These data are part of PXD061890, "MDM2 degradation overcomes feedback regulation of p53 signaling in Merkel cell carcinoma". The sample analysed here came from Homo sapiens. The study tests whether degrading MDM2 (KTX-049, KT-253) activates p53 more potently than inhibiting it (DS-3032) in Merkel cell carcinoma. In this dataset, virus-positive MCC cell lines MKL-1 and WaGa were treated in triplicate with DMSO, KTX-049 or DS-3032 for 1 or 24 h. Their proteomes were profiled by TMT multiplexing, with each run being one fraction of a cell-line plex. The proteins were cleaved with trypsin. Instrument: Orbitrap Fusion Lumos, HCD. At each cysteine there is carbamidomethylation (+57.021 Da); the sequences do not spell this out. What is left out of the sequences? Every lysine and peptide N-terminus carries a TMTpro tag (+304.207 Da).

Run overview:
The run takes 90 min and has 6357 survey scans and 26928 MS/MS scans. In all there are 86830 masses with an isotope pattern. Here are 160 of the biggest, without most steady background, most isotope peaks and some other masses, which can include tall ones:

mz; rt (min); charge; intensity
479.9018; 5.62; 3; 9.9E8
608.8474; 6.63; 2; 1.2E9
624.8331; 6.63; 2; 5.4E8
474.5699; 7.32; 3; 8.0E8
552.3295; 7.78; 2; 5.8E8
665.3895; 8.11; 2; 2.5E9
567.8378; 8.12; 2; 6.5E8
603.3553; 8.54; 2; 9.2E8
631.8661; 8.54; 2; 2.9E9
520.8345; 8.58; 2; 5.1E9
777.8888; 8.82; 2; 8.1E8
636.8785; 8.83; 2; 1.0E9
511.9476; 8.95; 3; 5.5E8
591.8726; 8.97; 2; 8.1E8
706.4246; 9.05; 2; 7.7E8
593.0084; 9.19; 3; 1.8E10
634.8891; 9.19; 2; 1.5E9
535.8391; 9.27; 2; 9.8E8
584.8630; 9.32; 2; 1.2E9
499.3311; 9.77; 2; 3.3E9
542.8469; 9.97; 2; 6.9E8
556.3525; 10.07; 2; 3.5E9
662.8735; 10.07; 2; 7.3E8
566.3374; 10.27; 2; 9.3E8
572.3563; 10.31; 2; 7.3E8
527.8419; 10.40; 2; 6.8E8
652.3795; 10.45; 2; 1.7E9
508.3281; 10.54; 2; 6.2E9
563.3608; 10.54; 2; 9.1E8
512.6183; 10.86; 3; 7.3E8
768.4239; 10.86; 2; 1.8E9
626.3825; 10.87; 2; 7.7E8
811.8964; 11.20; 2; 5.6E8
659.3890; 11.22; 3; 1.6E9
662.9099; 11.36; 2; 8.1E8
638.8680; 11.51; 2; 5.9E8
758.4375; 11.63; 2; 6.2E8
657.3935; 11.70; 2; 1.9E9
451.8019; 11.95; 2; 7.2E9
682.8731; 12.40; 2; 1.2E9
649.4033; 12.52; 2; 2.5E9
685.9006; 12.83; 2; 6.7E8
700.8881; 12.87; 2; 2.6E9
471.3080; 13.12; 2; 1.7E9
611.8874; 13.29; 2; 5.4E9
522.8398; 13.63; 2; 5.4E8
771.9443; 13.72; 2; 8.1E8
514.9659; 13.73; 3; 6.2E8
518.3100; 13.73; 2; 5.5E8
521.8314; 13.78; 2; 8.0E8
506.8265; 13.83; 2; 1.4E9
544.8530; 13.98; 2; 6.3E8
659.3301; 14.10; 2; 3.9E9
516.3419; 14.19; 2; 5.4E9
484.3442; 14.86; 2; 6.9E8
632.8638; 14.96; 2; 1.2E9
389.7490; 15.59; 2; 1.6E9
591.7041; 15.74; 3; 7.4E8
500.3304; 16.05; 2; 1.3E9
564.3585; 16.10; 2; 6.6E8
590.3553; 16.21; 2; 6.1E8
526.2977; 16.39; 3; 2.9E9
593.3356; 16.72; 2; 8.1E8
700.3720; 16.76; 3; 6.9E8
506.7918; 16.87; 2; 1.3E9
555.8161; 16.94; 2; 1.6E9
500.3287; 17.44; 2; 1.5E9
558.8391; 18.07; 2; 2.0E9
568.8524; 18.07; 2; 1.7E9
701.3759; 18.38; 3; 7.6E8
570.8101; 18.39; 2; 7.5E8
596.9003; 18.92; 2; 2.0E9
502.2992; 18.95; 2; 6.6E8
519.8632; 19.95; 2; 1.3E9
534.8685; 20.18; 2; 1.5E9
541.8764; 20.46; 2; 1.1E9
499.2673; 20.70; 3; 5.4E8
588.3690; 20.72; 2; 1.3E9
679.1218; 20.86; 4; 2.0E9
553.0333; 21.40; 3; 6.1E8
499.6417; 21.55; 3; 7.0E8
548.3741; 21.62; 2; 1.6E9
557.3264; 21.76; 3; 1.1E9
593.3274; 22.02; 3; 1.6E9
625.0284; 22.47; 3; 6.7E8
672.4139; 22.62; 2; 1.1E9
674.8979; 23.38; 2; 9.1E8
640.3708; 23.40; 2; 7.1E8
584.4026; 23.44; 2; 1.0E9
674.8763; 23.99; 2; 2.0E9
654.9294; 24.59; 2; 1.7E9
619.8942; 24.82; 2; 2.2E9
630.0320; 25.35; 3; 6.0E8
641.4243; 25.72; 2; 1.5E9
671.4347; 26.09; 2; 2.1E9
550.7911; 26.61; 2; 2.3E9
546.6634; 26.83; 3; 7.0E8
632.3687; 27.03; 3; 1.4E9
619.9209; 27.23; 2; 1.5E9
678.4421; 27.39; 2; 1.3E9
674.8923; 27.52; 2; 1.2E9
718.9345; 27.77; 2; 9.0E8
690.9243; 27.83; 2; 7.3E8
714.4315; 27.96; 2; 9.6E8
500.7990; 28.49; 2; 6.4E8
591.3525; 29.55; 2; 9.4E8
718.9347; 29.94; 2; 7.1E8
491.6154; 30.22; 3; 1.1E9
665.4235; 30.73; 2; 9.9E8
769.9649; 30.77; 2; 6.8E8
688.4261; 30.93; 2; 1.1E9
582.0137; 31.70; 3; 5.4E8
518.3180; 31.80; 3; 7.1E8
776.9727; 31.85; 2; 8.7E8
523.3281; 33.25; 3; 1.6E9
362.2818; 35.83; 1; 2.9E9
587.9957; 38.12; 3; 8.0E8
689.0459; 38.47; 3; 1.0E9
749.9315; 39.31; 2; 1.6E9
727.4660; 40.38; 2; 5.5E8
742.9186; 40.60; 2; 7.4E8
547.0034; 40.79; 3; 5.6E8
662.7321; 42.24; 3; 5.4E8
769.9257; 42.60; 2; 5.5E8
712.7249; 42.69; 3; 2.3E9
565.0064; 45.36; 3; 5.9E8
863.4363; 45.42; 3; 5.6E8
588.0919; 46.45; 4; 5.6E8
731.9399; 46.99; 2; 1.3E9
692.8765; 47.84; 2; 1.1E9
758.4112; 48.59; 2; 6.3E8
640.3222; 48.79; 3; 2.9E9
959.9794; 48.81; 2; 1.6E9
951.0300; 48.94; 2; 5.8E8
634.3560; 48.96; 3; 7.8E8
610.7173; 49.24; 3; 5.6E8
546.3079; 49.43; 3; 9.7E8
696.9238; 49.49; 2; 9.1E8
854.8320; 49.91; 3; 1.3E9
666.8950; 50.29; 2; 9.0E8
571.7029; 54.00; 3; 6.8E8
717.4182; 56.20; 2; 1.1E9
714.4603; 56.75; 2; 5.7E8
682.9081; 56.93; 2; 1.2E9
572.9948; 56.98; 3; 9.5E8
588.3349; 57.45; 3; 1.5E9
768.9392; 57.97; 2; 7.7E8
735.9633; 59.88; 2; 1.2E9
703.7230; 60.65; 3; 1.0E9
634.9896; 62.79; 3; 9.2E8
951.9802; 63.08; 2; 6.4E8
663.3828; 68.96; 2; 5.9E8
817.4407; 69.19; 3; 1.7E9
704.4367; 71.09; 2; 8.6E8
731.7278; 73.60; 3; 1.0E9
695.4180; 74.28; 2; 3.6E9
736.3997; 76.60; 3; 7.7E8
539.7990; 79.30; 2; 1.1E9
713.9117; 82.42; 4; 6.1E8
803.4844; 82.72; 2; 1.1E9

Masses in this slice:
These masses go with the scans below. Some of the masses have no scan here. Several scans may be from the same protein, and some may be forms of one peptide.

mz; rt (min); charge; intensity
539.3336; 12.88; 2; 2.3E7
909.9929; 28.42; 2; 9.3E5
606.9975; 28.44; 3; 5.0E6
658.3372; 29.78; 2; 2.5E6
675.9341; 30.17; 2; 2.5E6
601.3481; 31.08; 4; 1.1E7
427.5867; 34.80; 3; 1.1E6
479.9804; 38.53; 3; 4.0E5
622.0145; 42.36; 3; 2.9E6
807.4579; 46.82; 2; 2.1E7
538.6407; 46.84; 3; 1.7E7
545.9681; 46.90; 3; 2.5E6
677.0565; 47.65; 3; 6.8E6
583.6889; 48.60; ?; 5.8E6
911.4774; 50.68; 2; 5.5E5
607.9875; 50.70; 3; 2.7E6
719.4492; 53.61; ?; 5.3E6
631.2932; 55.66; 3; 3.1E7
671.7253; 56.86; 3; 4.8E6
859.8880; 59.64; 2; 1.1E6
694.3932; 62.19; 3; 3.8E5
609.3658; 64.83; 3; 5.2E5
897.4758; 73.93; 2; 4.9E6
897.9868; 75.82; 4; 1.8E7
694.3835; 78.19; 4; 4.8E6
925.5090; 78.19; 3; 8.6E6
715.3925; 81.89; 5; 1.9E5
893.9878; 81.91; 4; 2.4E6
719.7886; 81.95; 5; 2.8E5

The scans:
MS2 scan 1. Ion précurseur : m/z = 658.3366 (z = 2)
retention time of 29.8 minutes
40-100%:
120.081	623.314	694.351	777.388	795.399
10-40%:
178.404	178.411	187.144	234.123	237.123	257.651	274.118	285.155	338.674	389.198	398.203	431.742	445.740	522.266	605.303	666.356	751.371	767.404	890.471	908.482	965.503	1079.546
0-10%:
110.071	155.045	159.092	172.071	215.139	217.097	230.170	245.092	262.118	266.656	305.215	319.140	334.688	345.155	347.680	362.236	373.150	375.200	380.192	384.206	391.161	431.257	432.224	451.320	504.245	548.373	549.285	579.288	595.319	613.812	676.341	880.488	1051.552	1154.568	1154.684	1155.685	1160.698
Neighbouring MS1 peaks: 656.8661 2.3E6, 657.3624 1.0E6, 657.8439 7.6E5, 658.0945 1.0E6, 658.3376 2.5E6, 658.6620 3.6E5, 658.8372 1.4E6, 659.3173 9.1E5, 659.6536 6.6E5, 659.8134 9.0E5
Peptide: GCTATLGNFA (near certain)
From: Small ribosomal subunit protein uS5 (RPS2, P15880)
Fragment assignments: 120.081: imm(F) | 172.071: int GN | 187.144: int TL-CO | 215.139: int TL | 234.123: int NF-CO | 237.123: y2+ | 262.118: int NF | 285.155: int LGN | 305.215: cleaved tag | 319.140: int GNF | 362.236: b1+ | 391.161: y4-NH3+ | 432.224: int LGNF | 504.245: y5-NH3+ | 522.266: b2+ | 595.319: a3+ | 605.303: b3-H2O+ | 623.314: b3+ | 666.356: a4+ | 676.341: b4-H2O+ | 694.351: b4+ | 767.404: a5+ | 777.388: b5-H2O+ | 795.399: b5+ | 880.488: a6+ | 890.471: b6-H2O+ | 908.482: b6+ | 965.503: b7+ | 1051.552: a8+ | 1079.546: b8+

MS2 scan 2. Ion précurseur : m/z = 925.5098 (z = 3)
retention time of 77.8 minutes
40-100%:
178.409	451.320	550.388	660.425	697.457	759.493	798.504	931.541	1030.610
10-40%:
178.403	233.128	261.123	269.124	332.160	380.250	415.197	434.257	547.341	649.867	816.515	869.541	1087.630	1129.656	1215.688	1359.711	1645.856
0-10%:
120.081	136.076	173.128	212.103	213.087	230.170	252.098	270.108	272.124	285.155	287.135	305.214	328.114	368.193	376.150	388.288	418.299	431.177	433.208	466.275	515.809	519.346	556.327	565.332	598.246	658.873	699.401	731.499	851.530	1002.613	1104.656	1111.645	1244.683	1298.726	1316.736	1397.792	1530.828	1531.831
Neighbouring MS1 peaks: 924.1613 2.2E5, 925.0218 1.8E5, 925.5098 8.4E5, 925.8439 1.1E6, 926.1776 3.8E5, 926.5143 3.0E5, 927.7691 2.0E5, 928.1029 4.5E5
Peptide: EILVGDVGQTVDDPYATFVK (near certain)
From: Cofilin-1 (CFL1, P23528)
Fragment assignments: 120.081: imm(F) | 136.076: imm(Y) | 213.087: int DP | 233.128: int PY-CO | 261.123: int PY | 269.124: int GQT-H2O | 272.124: int VGD | 285.155: int VGQ | 287.135: int GQT | 305.214: cleaved tag | 328.114: int DDP | 332.160: int PYA | 376.150: int DPY | 431.177: int TVDD | 433.208: int PYAT | 434.257: b1+ | 451.320: y1+ | 519.346: a2+ | 547.341: b2+ | 550.388: y2+ | 556.327: y7-H2O++ | 565.332: y7++ | 660.425: b3+ | 697.457: y3+ | 731.499: a4+ | 759.493: b4+ | 798.504: y4+ | 816.515: b5+ | 851.530: y5-H2O+ | 869.541: y5+ | 931.541: b6+ | 1002.613: a7+ | 1030.610: b7+ | 1087.630: b8+ | 1111.645: y7-H2O+ | 1129.656: y7+ | 1215.688: b9+ | 1244.683: y8+ | 1298.726: b10-H2O+ | 1316.736: b10+ | 1359.711: y9+ | 1397.792: b11-H2O+ | 1530.828: b12+ | 1531.831: b12+ 13C | 1645.856: b13+

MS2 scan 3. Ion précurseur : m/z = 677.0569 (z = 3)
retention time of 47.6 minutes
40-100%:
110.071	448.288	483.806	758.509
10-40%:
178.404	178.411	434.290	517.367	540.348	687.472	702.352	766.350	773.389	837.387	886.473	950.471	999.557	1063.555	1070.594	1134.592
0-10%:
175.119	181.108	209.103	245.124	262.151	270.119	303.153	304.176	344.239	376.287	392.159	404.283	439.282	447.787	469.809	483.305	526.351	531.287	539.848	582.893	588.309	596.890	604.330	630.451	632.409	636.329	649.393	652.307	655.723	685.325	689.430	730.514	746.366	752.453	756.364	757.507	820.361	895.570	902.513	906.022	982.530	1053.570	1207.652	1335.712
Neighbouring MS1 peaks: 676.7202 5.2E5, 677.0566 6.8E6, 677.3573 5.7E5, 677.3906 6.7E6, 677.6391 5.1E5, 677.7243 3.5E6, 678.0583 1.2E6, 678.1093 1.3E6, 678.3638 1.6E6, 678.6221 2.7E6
Peptide: VLLGAHALLANGSVM[+15.9949]SR (near certain)
From: Translation initiation factor eIF2B subunit delta (EIF2B4, Q9UI10)
Fragment assignments: 110.071: imm(H) | 175.119: y1+ | 181.108: int AH-CO | 209.103: int AH | 245.124: y2-NH3+ | 262.151: y2+ | 376.287: a1+ | 392.159: y3-NH3+ | 404.283: b1+ | 439.282: b6-H2O++ | 448.288: b6++ | 483.806: b7++ | 517.367: b2+ | 531.287: y5-CH4SO+ | 540.348: b8++ | 588.309: y6-CH4SO+ | 596.890: b9++ | 604.330: y12-CH4SO++ | 630.451: b3+ | 632.409: b10++ | 636.329: y12++ | 652.307: y6+ | 655.723: precursor-CH4SO+++ | 687.472: b4+ | 689.430: b11++ | 702.352: y7-CH4SO+ | 730.514: a5+ | 752.453: b13-H2O++ | 758.509: b5+ | 766.350: y7+ | 773.389: y8-CH4SO+ | 820.361: y8-NH3+ | 837.387: y8+ | 886.473: y9-CH4SO+ | 895.570: b6+ | 950.471: y9+ | 999.557: y10-CH4SO+ | 1063.555: y10+ | 1070.594: y11-CH4SO+ | 1134.592: y11+ | 1207.652: y12-CH4SO+ | 1335.712: y14-CH4SO+

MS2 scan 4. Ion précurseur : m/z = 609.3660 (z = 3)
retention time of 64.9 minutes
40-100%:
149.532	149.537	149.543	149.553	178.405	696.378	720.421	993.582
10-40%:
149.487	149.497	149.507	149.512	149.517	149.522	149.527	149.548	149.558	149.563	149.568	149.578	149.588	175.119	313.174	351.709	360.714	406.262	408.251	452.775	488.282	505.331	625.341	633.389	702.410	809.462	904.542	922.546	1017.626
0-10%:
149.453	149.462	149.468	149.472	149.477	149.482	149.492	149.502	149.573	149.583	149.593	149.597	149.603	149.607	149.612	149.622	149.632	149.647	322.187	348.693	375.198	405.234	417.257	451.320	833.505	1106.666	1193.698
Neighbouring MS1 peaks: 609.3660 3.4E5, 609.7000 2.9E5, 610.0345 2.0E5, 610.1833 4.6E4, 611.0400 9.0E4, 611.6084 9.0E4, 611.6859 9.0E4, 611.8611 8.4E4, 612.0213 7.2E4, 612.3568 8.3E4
Peptide: TVQSIALLAHLAER (near certain)
From: Chromatin-remodeling ATPase INO80 (INO80, Q9ULG1)
Fragment assignments: 175.119: y1+ | 313.174: y5++ | 322.187: int LAH | 348.693: y6++ | 375.198: y3+ | 405.234: y7++ | 406.262: b1+ | 452.775: y8-H2O++ | 488.282: y4+ | 505.331: b2+ | 625.341: y5+ | 633.389: b3+ | 696.378: y6+ | 702.410: b4-H2O+ | 720.421: b4+ | 809.462: y7+ | 833.505: b5+ | 904.542: b6+ | 922.546: y8+ | 993.582: y9+ | 1017.626: b7+ | 1106.666: y10+ | 1193.698: y11+

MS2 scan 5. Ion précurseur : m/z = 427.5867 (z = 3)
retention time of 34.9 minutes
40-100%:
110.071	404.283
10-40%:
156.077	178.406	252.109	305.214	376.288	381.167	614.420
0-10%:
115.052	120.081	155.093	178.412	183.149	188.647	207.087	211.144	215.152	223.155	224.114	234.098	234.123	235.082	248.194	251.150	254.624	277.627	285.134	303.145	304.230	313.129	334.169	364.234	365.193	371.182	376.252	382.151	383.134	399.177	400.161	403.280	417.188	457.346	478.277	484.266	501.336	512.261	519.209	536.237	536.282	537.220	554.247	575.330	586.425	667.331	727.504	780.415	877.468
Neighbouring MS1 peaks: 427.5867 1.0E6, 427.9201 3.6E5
Peptide: VPLLHNFH (near certain)
From: Squalene synthase (FDFT1, P37268)
Fragment assignments: 110.071: imm(H) | 120.081: imm(F) | 156.077: y1+ | 183.149: int PL-CO | 211.144: int PL | 223.155: int LH-CO | 224.114: int HN-CO | 251.150: int LH | 252.109: int HN | 277.627: y4++ | 285.134: y2-H2O+ | 303.145: y2+ | 305.214: cleaved tag | 334.169: y5++ | 364.234: int LLH | 365.193: int LHN | 376.288: a1+ | 399.177: y3-H2O+ | 400.161: y3-NH3+ | 404.283: b1+ | 417.188: y3+ | 478.277: int LLHN | 501.336: b2+ | 512.261: int LHNF | 536.237: y4-H2O+ | 537.220: y4-NH3+ | 554.247: y4+ | 575.330: int PLLHN | 586.425: a3+ | 614.420: b3+ | 667.331: y5+ | 727.504: b4+ | 780.415: y6+ | 877.468: y7+

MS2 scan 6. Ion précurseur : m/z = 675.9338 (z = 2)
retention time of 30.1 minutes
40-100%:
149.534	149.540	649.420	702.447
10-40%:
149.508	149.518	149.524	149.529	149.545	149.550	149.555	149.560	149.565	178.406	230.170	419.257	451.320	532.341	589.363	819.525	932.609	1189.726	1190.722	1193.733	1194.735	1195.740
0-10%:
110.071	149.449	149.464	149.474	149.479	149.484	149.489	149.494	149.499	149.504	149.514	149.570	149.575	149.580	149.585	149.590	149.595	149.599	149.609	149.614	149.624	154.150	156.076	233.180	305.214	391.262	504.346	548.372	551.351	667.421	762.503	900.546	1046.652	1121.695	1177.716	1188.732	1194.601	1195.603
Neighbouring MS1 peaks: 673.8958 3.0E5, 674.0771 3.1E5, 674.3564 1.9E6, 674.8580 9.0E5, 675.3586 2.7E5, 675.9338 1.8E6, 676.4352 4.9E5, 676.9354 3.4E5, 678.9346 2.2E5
Peptide: NLGLPTK (near certain)
From: Bifunctional 3'-5' exonuclease/ATP-dependent helicase WRN (WRN, Q14191)
Fragment assignments: 305.214: cleaved tag | 391.262: a1+ | 419.257: b1+ | 451.320: y1+ | 504.346: a2+ | 532.341: b2+ | 589.363: b3+ | 649.420: y3+ | 667.421: precursor-NH3++ | 702.447: b4+ | 762.503: y4+ | 819.525: y5+ | 900.546: b6+ | 932.609: y6+

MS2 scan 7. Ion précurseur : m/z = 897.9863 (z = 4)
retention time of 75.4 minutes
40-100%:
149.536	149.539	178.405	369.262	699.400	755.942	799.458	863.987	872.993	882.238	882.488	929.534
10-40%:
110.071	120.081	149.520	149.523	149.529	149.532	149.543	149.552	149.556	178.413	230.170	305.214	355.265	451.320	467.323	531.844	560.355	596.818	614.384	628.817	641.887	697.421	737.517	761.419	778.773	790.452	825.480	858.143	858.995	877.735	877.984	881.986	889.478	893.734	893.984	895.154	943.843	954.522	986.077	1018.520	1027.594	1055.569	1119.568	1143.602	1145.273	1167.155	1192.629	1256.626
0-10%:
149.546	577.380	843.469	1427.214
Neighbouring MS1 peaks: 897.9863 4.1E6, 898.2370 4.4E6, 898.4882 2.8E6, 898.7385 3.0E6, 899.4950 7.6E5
Peptide: KPVEGYDISFLITNFHTEQM[+15.9949]YK (near certain)
From: Actin-related protein 2/3 complex subunit 4 (ARPC4, P59998)
Fragment assignments: 110.071: imm(H) | 120.081: imm(F) | 305.214: cleaved tag | 369.262: b1++ | 451.320: y1+ | 467.323: b3++ | 531.844: b4++ | 560.355: b5++ | 596.818: y7-CH4SO++ | 614.384: y2+ | 628.817: y7++ | 641.887: b6++ | 697.421: y3-CH4SO+ | 699.400: b7++ | 737.517: b1+ | 755.942: b8++ | 761.419: y3+ | 790.452: b9-H2O++ | 799.458: b9++ | 825.480: y4-CH4SO+ | 863.987: b10-H2O++ | 872.993: b10++ | 881.986: precursor-CH4SO++++ | 889.478: y4+ | 893.734: precursor-NH3++++ | 893.984: precursor-NH3++++ 13C | 929.534: b11++ | 954.522: y5-CH4SO+ | 986.077: b12++ | 1018.520: y5+ | 1027.594: b13-H2O++ | 1055.569: y6-CH4SO+ | 1119.568: y6+ | 1167.155: b15++ | 1192.629: y7-CH4SO+ | 1256.626: y7+

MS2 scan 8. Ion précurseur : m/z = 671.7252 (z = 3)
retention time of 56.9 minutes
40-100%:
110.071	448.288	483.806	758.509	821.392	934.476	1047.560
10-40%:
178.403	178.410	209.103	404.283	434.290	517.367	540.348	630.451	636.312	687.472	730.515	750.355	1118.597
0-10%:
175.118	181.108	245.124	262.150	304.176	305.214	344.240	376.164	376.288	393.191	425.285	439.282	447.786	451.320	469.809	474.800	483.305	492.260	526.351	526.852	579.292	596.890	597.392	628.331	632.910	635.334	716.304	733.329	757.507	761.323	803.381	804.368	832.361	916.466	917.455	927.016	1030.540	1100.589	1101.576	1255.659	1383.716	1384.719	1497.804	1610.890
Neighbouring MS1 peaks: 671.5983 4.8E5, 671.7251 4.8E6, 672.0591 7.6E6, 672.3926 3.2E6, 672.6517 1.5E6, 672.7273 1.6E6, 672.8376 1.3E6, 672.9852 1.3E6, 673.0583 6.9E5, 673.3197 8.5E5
Against scan 3, the neutral mass is about 16.00 Da lighter. Shared peaks include that scan's b4+, b5+, b6++, b7++, b8++, b9++, y1+ and y2+. Moved by the same mass: scan 3's y6+ to 636.312, y7+ to 750.355, y8+ to 821.392, y9+ to 934.476, y10+ to 1047.560.
Peptide: VLLGAHALLANGSVMSR (near certain)
From: Translation initiation factor eIF2B subunit delta (EIF2B4, Q9UI10)
Fragment assignments: 110.071: imm(H) | 175.118: y1+ | 181.108: int AH-CO | 209.103: int AH | 245.124: y2-NH3+ | 262.150: y2+ | 305.214: cleaved tag | 376.164: y3-NH3+ | 376.288: a1+ | 393.191: y3+ | 404.283: b1+ | 439.282: b6-H2O++ | 448.288: b6++ | 474.800: b7-H2O++ | 483.806: b7++ | 492.260: y4+ | 517.367: b2+ | 540.348: b8++ | 579.292: y5+ | 596.890: b9++ | 597.392: b9++ 13C | 628.331: y12++ | 630.451: b3+ | 636.312: y6+ | 687.472: b4+ | 730.515: a5+ | 733.329: y7-NH3+ | 750.355: y7+ | 758.509: b5+ | 803.381: y8-H2O+ | 804.368: y8-NH3+ | 821.392: y8+ | 916.466: y9-H2O+ | 917.455: y9-NH3+ | 934.476: y9+ | 1030.540: y10-NH3+ | 1047.560: y10+ | 1100.589: y11-H2O+ | 1101.576: y11-NH3+ | 1118.597: y11+ | 1255.659: y12+ | 1383.716: y14+ | 1384.719: y14+ 13C

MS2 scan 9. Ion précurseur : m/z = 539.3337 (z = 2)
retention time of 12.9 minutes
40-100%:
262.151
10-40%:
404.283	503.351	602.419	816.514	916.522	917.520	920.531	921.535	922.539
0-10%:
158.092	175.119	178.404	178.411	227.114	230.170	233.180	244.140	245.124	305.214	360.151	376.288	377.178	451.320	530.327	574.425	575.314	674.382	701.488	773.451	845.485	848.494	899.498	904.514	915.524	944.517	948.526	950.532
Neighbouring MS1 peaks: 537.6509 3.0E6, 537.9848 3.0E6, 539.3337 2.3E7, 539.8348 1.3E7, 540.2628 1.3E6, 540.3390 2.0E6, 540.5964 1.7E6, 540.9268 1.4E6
Peptide: VVVVDSR (near certain)
From: Translation initiation factor eIF2B subunit delta (EIF2B4, Q9UI10)
Fragment assignments: 158.092: y1-NH3+ | 175.119: y1+ | 244.140: y2-H2O+ | 245.124: y2-NH3+ | 262.151: y2+ | 305.214: cleaved tag | 360.151: y3-NH3+ | 376.288: a1+ | 377.178: y3+ | 404.283: b1+ | 503.351: b2+ | 530.327: precursor-H2O++ | 574.425: a3+ | 575.314: y5+ | 602.419: b3+ | 674.382: y6+ | 701.488: b4+ | 816.514: b5+

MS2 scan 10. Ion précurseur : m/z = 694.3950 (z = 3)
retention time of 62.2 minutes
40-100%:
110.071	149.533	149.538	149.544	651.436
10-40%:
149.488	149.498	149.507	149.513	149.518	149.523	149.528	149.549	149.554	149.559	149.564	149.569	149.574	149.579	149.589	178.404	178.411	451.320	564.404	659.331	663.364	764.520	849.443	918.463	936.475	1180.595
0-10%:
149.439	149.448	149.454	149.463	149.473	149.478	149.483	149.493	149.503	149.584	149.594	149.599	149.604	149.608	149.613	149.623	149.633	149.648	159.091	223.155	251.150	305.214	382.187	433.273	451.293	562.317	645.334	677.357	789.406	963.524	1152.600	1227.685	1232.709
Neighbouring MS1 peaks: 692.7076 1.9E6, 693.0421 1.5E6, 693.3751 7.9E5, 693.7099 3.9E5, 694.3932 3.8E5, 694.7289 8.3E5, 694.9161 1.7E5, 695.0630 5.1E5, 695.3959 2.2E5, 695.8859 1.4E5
Peptide: QETWSPFHISLK (near certain)
From: Chromatin-remodeling ATPase INO80 (INO80, Q9ULG1)
Fragment assignments: 110.071: imm(H) | 159.091: imm(W) | 305.214: cleaved tag | 382.187: int PFH | 433.273: b1+ | 451.293: y5++ | 451.320: y1+ | 562.317: b2+ | 564.404: y2+ | 651.436: y3+ | 659.331: b8++ | 663.364: b3+ | 764.520: y4+ | 849.443: b4+ | 918.463: b5-H2O+ | 936.475: b5+ | 1152.600: a7+ | 1180.595: b7+

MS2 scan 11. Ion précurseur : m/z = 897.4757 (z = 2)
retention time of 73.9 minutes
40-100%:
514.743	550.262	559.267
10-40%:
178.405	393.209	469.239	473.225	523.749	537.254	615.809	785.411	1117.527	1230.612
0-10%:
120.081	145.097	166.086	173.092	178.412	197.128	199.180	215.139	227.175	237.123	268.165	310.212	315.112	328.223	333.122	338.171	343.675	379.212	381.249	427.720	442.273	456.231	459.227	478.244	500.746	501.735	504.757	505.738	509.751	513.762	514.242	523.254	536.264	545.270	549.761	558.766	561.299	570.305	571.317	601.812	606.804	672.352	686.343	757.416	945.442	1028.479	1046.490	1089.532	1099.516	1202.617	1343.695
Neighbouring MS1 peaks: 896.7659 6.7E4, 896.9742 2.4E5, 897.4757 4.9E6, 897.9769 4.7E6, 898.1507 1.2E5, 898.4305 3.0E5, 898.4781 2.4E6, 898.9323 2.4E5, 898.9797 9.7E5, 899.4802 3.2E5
Peptide: HEDVCTALLITAF (near certain)
From: Exportin-5 (XPO5, Q9HAV4)
Fragment assignments: 120.081: imm(F) | 145.097: int TA-CO | 166.086: y1+ | 173.092: int TA | 197.128: int IT-H2O | 199.180: int LL-CO | 215.139: int IT | 227.175: int LL | 237.123: y2+ | 310.212: int LIT-H2O | 315.112: int CTA-H2O | 328.223: int LIT | 333.122: int CTA | 338.171: y3+ | 442.273: b1+ | 514.743: b6-H2O++ | 523.749: b6++ | 550.262: b7-H2O++ | 559.267: b7++ | 571.317: b2+ | 606.804: b8-H2O++ | 615.809: b8++ | 672.352: b9++ | 686.343: b3+ | 757.416: a4+ | 785.411: b4+ | 945.442: b5+ | 1028.479: b6-H2O+ | 1046.490: b6+ | 1089.532: a7+ | 1099.516: b7-H2O+ | 1117.527: b7+ | 1202.617: a8+ | 1230.612: b8+ | 1343.695: b9+

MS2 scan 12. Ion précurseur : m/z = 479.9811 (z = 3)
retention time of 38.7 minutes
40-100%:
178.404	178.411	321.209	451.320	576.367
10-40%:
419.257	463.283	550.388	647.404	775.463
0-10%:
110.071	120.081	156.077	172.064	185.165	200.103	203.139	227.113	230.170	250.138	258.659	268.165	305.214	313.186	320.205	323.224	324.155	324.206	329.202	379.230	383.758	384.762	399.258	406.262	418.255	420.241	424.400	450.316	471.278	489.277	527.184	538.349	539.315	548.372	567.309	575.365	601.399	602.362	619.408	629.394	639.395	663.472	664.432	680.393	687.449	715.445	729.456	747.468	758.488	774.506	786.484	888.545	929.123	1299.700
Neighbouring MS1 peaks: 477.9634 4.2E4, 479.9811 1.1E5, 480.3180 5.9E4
Peptide: TGIAQLVK (near certain)
From: eIF-2-alpha kinase GCN2 (EIF2AK4, Q9P2K8)
Fragment assignments: 305.214: cleaved tag | 313.186: int IAQ | 406.262: b1+ | 451.320: y1+ | 463.283: b2+ | 548.372: a3+ | 550.388: y2+ | 576.367: b3+ | 619.408: a4+ | 629.394: b4-H2O+ | 647.404: b4+ | 663.472: y3+ | 747.468: a5+ | 774.506: y4-NH3+ | 775.463: b5+ | 888.545: b6+

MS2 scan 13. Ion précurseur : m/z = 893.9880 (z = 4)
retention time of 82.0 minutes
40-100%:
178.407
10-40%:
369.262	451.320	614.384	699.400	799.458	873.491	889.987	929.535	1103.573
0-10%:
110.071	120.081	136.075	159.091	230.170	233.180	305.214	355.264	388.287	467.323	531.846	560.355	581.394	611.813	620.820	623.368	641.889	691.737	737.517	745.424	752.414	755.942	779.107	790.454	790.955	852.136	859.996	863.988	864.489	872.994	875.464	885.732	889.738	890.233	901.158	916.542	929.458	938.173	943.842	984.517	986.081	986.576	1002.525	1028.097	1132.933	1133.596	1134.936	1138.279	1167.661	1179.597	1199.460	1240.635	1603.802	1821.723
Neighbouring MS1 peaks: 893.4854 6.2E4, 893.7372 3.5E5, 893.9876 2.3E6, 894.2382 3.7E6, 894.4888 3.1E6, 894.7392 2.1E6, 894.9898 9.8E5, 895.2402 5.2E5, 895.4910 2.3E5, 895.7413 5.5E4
Against scan 7, this peptide measures about 15.99 Da lighter. The peaks in common include scan 7's b7++, b8++, b9++, b10++, b11++, b12++, y1+ and y2+. Moved by the same mass: scan 7's y3+ to 745.424, y4+ to 873.491, y5+ to 1002.525, y6+ to 1103.573, y7+ to 1240.635.
Peptide: KPVEGYDISFLITNFHTEQMYK (near certain)
From: Actin-related protein 2/3 complex subunit 4 (ARPC4, P59998)
Fragment assignments: 110.071: imm(H) | 120.081: imm(F) | 136.075: imm(Y) | 305.214: cleaved tag | 369.262: b1++ | 451.320: y1+ | 467.323: b3++ | 531.846: b4++ | 560.355: b5++ | 611.813: y7-H2O++ | 614.384: y2+ | 620.820: y7++ | 641.889: b6++ | 699.400: b7++ | 737.517: b1+ | 745.424: y3+ | 755.942: b8++ | 790.454: b9-H2O++ | 790.955: b9-H2O++ 13C | 799.458: b9++ | 863.988: b10-H2O++ | 872.994: b10++ | 873.491: y4+ | 889.738: precursor-NH3++++ | 929.535: b11++ | 984.517: y5-H2O+ | 986.081: b12++ | 986.576: b12++ 13C | 1002.525: y5+ | 1028.097: b13-NH3++ | 1103.573: y6+ | 1240.635: y7+

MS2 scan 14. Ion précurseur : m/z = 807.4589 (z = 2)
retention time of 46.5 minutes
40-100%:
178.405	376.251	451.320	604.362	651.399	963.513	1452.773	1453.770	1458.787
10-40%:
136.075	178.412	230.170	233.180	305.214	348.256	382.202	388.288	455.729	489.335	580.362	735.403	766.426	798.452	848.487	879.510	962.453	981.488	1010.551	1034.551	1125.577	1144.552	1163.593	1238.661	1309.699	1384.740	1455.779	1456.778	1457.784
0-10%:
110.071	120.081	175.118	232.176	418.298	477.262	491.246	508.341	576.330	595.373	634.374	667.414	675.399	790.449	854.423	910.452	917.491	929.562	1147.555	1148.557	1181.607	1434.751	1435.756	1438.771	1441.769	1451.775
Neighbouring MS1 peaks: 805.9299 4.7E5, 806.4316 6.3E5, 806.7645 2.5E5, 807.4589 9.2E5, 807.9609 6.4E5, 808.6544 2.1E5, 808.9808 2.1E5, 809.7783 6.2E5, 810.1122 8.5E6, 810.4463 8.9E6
Peptide: ALDMLDAEK (near certain)
From: Exportin-5 (XPO5, Q9HAV4)
Fragment assignments: 305.214: cleaved tag | 348.256: a1+ | 376.251: b1+ | 451.320: y1+ | 489.335: b2+ | 580.362: y2+ | 604.362: b3+ | 634.374: y3-NH3+ | 651.399: y3+ | 735.403: b4+ | 766.426: y4+ | 798.452: precursor-H2O++ | 848.487: b5+ | 879.510: y5+ | 963.513: b6+ | 1010.551: y6+ | 1034.551: b7+ | 1125.577: y7+ | 1163.593: b8+ | 1238.661: y8+

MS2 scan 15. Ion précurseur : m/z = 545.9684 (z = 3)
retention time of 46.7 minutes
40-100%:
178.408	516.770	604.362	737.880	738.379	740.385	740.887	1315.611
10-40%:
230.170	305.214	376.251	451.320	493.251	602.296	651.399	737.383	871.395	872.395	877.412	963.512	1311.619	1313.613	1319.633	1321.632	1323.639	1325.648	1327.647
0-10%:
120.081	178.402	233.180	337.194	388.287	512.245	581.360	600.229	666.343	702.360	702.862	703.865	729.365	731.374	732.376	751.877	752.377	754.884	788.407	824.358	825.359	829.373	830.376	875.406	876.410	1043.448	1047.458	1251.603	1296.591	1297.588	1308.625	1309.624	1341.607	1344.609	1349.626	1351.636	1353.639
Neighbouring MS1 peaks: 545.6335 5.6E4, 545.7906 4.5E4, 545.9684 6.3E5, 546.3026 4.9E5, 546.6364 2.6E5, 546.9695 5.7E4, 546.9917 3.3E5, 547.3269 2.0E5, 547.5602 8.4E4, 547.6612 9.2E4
Peptide: ALDMLDAEK and a sodium ion in place of a proton (+21.982 Da), position not fixed by the fragments (toss-up)
From: Exportin-5 (XPO5, Q9HAV4), if the peptide is right
Fragment assignments: 305.214: cleaved tag | 376.251: b1+ | 451.320: y1+ | 516.770: y6++ | 604.362: b3+ | 651.399: y3+ | 788.407: y4+

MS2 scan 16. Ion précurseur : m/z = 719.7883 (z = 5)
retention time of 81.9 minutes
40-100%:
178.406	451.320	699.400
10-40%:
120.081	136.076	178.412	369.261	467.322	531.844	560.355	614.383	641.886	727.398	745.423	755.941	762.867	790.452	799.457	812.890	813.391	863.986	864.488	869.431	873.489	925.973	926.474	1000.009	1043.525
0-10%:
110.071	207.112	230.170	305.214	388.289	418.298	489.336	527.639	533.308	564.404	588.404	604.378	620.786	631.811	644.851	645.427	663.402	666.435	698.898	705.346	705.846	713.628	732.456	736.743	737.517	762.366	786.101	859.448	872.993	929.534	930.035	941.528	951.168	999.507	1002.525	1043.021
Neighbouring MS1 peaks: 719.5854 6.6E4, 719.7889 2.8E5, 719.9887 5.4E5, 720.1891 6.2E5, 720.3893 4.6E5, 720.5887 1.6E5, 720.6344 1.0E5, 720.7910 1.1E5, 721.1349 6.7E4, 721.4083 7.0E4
Relative to scan 13, this peptide measures about 21.98 Da heavier. Shared peaks include that scan's b8++, b9++, b10++, b11++, y1+, y2+, y3+ and y4+. Moved by the same mass, divided by the ion's charge: scan 13's y7++ to 631.811.
Peptide: KPVEGYDISFLITNFHTEQMYK with a sodium ion in place of a proton (+21.982 Da); the site is not settled (very likely)
From: Actin-related protein 2/3 complex subunit 4 (ARPC4, P59998)
Fragment assignments: 110.071: imm(H) | 120.081: imm(F) | 136.076: imm(Y) | 305.214: cleaved tag | 369.261: b1++ | 451.320: y1+ | 467.322: b3++ | 531.844: b4++ | 560.355: b5++ | 614.383: y2+ | 631.811: y7++ | 641.886: b6++ | 699.400: b7++ | 705.346: y8++ | 705.846: y8++ 13C | 737.517: b1+ | 745.423: y3+ | 755.941: b8++ | 762.366: y9++ | 762.867: y9++ 13C | 790.452: b9-H2O++ | 799.457: b9++ | 812.890: y10++ | 813.391: y10++ 13C | 863.986: b10-H2O++ | 864.488: b10-H2O++ 13C | 869.431: y11++ | 872.993: b10++ | 873.489: y4+ | 925.973: y12++ | 926.474: y12++ 13C | 929.534: b11++ | 930.035: b11++ 13C | 999.507: y13++ | 1000.009: y13++ 13C | 1043.021: y14++

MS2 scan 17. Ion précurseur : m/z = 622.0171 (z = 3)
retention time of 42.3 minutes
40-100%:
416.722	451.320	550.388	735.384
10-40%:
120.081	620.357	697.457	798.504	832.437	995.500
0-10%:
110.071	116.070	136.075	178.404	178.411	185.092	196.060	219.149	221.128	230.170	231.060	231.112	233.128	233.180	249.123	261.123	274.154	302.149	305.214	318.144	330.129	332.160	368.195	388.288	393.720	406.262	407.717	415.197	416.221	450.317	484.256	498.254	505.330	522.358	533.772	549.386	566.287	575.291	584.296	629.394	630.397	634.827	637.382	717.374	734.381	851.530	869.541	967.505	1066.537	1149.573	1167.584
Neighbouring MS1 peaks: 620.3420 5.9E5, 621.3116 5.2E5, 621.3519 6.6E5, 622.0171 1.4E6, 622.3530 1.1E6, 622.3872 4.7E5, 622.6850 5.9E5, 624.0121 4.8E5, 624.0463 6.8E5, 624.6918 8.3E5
Against scan 2, the neutral mass is about 910.48 Da lighter. Shared peaks include that scan's y1+, y2+, y3+, y4+ and y5+. Shifted by that mass: that scan's b10+ to 406.262 (b1+ here), b12+ to 620.357 (b3+ here), b13+ to 735.384 (b4+ here).
Peptide: TVDDPYATFVK (near certain)
From: Cofilin-1 (CFL1, P23528)
Fragment assignments: 120.081: imm(F) | 136.075: imm(Y) | 221.128: int TF-CO | 231.060: int DD | 231.112: int TF-H2O | 233.128: int PY-CO | 249.123: int TF | 261.123: int PY | 305.214: cleaved tag | 330.129: int VDD | 332.160: int PYA | 406.262: b1+ | 451.320: y1+ | 505.330: b2+ | 550.388: y2+ | 620.357: b3+ | 697.457: y3+ | 717.374: b4-H2O+ | 735.384: b4+ | 798.504: y4+ | 832.437: b5+ | 851.530: y5-H2O+ | 869.541: y5+ | 967.505: a6+ | 995.500: b6+ | 1066.537: b7+ | 1149.573: b8-H2O+ | 1167.584: b8+

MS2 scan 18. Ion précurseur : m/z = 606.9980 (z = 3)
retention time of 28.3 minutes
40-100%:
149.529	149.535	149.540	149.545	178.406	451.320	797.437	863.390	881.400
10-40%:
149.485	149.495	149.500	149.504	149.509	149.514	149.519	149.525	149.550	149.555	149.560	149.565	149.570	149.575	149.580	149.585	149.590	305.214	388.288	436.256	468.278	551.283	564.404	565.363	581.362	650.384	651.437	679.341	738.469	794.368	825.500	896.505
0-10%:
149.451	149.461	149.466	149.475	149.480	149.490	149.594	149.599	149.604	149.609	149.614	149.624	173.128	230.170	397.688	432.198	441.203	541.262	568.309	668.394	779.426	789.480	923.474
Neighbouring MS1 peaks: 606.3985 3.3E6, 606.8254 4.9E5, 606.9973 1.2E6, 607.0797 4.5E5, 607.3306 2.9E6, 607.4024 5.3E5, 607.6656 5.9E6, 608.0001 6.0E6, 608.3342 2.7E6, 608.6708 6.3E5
Peptide: MDQDSLSSSLK (near certain)
From: Squalene synthase (FDFT1, P37268)
Fragment assignments: 305.214: cleaved tag | 436.256: b1+ | 451.320: y1+ | 551.283: b2+ | 564.404: y2+ | 651.437: y3+ | 679.341: b3+ | 738.469: y4+ | 794.368: b4+ | 825.500: y5+ | 863.390: b5-H2O+ | 881.400: b5+

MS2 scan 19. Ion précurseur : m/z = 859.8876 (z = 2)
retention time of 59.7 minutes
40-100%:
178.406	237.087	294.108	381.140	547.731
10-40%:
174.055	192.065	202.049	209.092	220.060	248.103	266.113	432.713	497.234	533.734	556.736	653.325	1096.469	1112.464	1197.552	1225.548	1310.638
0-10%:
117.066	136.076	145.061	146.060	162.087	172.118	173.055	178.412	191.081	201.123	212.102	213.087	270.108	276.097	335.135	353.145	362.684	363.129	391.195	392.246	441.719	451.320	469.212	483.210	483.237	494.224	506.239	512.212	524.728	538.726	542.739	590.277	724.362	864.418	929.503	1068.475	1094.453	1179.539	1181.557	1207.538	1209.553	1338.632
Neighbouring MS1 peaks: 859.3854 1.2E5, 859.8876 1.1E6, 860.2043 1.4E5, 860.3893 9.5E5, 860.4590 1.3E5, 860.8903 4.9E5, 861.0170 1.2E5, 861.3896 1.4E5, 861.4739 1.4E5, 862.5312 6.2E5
Peptide: not identified

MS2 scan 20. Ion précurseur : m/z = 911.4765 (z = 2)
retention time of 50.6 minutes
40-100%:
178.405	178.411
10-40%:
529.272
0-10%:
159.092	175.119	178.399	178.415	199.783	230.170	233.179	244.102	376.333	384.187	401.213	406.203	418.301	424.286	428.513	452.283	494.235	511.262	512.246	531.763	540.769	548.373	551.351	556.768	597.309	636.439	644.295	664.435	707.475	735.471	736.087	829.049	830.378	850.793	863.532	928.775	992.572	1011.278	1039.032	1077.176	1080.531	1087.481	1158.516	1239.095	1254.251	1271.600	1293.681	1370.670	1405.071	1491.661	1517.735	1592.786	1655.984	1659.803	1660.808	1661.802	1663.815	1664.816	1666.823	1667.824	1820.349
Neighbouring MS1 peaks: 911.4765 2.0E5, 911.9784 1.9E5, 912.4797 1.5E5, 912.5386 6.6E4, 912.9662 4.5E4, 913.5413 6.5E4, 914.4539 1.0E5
Peptide: FVLAQEWDQPER (near certain)
From: Integral membrane protein DGCR2/IDD (DGCR2, P98153)
Fragment assignments: 159.092: imm(W) | 175.119: y1+ | 384.187: y3-NH3+ | 401.213: y3+ | 424.286: a1+ | 452.283: b1+ | 511.262: y4-H2O+ | 512.246: y4-NH3+ | 529.272: y4+ | 551.351: b2+ | 636.439: a3+ | 644.295: y5+ | 664.435: b3+ | 707.475: a4+ | 735.471: b4+ | 830.378: y6+ | 863.532: b5+ | 992.572: b6+ | 1087.481: y8+ | 1158.516: y9+ | 1271.600: y10+ | 1293.681: b8+ | 1370.670: y11+

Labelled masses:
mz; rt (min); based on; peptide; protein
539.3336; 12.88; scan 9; VVVVDSR; EIF2B4
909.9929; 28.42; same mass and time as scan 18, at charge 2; MDQDSLSSSLK; FDFT1
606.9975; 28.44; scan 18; MDQDSLSSSLK; FDFT1
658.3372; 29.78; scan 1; GCTATLGNFA; RPS2
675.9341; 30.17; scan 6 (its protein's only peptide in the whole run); NLGLPTK; WRN (rests on one peptide)
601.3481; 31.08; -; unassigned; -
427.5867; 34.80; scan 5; VPLLHNFH; FDFT1
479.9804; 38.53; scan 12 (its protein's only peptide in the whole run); TGIAQLVK; EIF2AK4 (rests on one peptide)
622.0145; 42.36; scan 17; TVDDPYATFVK; CFL1
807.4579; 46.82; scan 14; ALDMLDAEK; XPO5
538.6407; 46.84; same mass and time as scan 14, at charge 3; ALDMLDAEK; XPO5
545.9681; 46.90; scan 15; ALDMLDAEK + a sodium ion in place of a proton (+21.982 Da) (site open) (only a guess); XPO5, if the peptide is right
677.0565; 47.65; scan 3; VLLGAHALLANGSVM[+15.9949]SR; EIF2B4
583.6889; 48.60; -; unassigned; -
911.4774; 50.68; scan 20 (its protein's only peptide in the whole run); FVLAQEWDQPER; DGCR2 (rests on one peptide)
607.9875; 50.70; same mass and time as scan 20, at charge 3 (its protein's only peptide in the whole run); FVLAQEWDQPER; DGCR2 (rests on one peptide)
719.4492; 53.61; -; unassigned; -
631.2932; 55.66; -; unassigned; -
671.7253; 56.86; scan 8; VLLGAHALLANGSVMSR; EIF2B4
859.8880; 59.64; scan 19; unassigned; -
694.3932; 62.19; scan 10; QETWSPFHISLK; INO80
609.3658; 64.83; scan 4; TVQSIALLAHLAER; INO80
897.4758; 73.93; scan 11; HEDVCTALLITAF; XPO5
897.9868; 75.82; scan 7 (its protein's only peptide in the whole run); KPVEGYDISFLITNFHTEQM[+15.9949]YK; ARPC4 (rests on one peptide)
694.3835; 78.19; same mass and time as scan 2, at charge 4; EILVGDVGQTVDDPYATFVK; CFL1
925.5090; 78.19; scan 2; EILVGDVGQTVDDPYATFVK; CFL1
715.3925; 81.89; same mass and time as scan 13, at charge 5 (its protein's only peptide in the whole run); KPVEGYDISFLITNFHTEQMYK; ARPC4 (rests on one peptide)
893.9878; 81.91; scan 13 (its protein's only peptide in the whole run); KPVEGYDISFLITNFHTEQMYK; ARPC4 (rests on one peptide)
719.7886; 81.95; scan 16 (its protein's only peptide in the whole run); KPVEGYDISFLITNFHTEQMYK + a sodium ion in place of a proton (+21.982 Da) (site open); ARPC4 (rests on one peptide)

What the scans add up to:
- Scans 2 and 17: 2 peptides of Cofilin-1 (CFL1, P23528). These scans cover residues 54-73 of its 166 residues.
- Scans 3, 8 and 9: 2 peptides of Translation initiation factor eIF2B subunit delta (EIF2B4, Q9UI10). These scans cover residues 358-364 and 401-417 of its 523 residues.
- Scans 4 and 10: 2 peptides of Chromatin-remodeling ATPase INO80 (INO80, Q9ULG1). These scans cover residues 550-563 and 825-836 of its 1556 residues.
- Scans 5 and 18: 2 peptides of Squalene synthase (FDFT1, P37268). These scans cover residues 31-41 and 94-101 of its 417 residues.
- Scans 11 and 14: 2 peptides of Exportin-5 (XPO5, Q9HAV4). These scans cover residues 802-810 and 1021-1033 of its 1204 residues. Scan 15 may belong here too.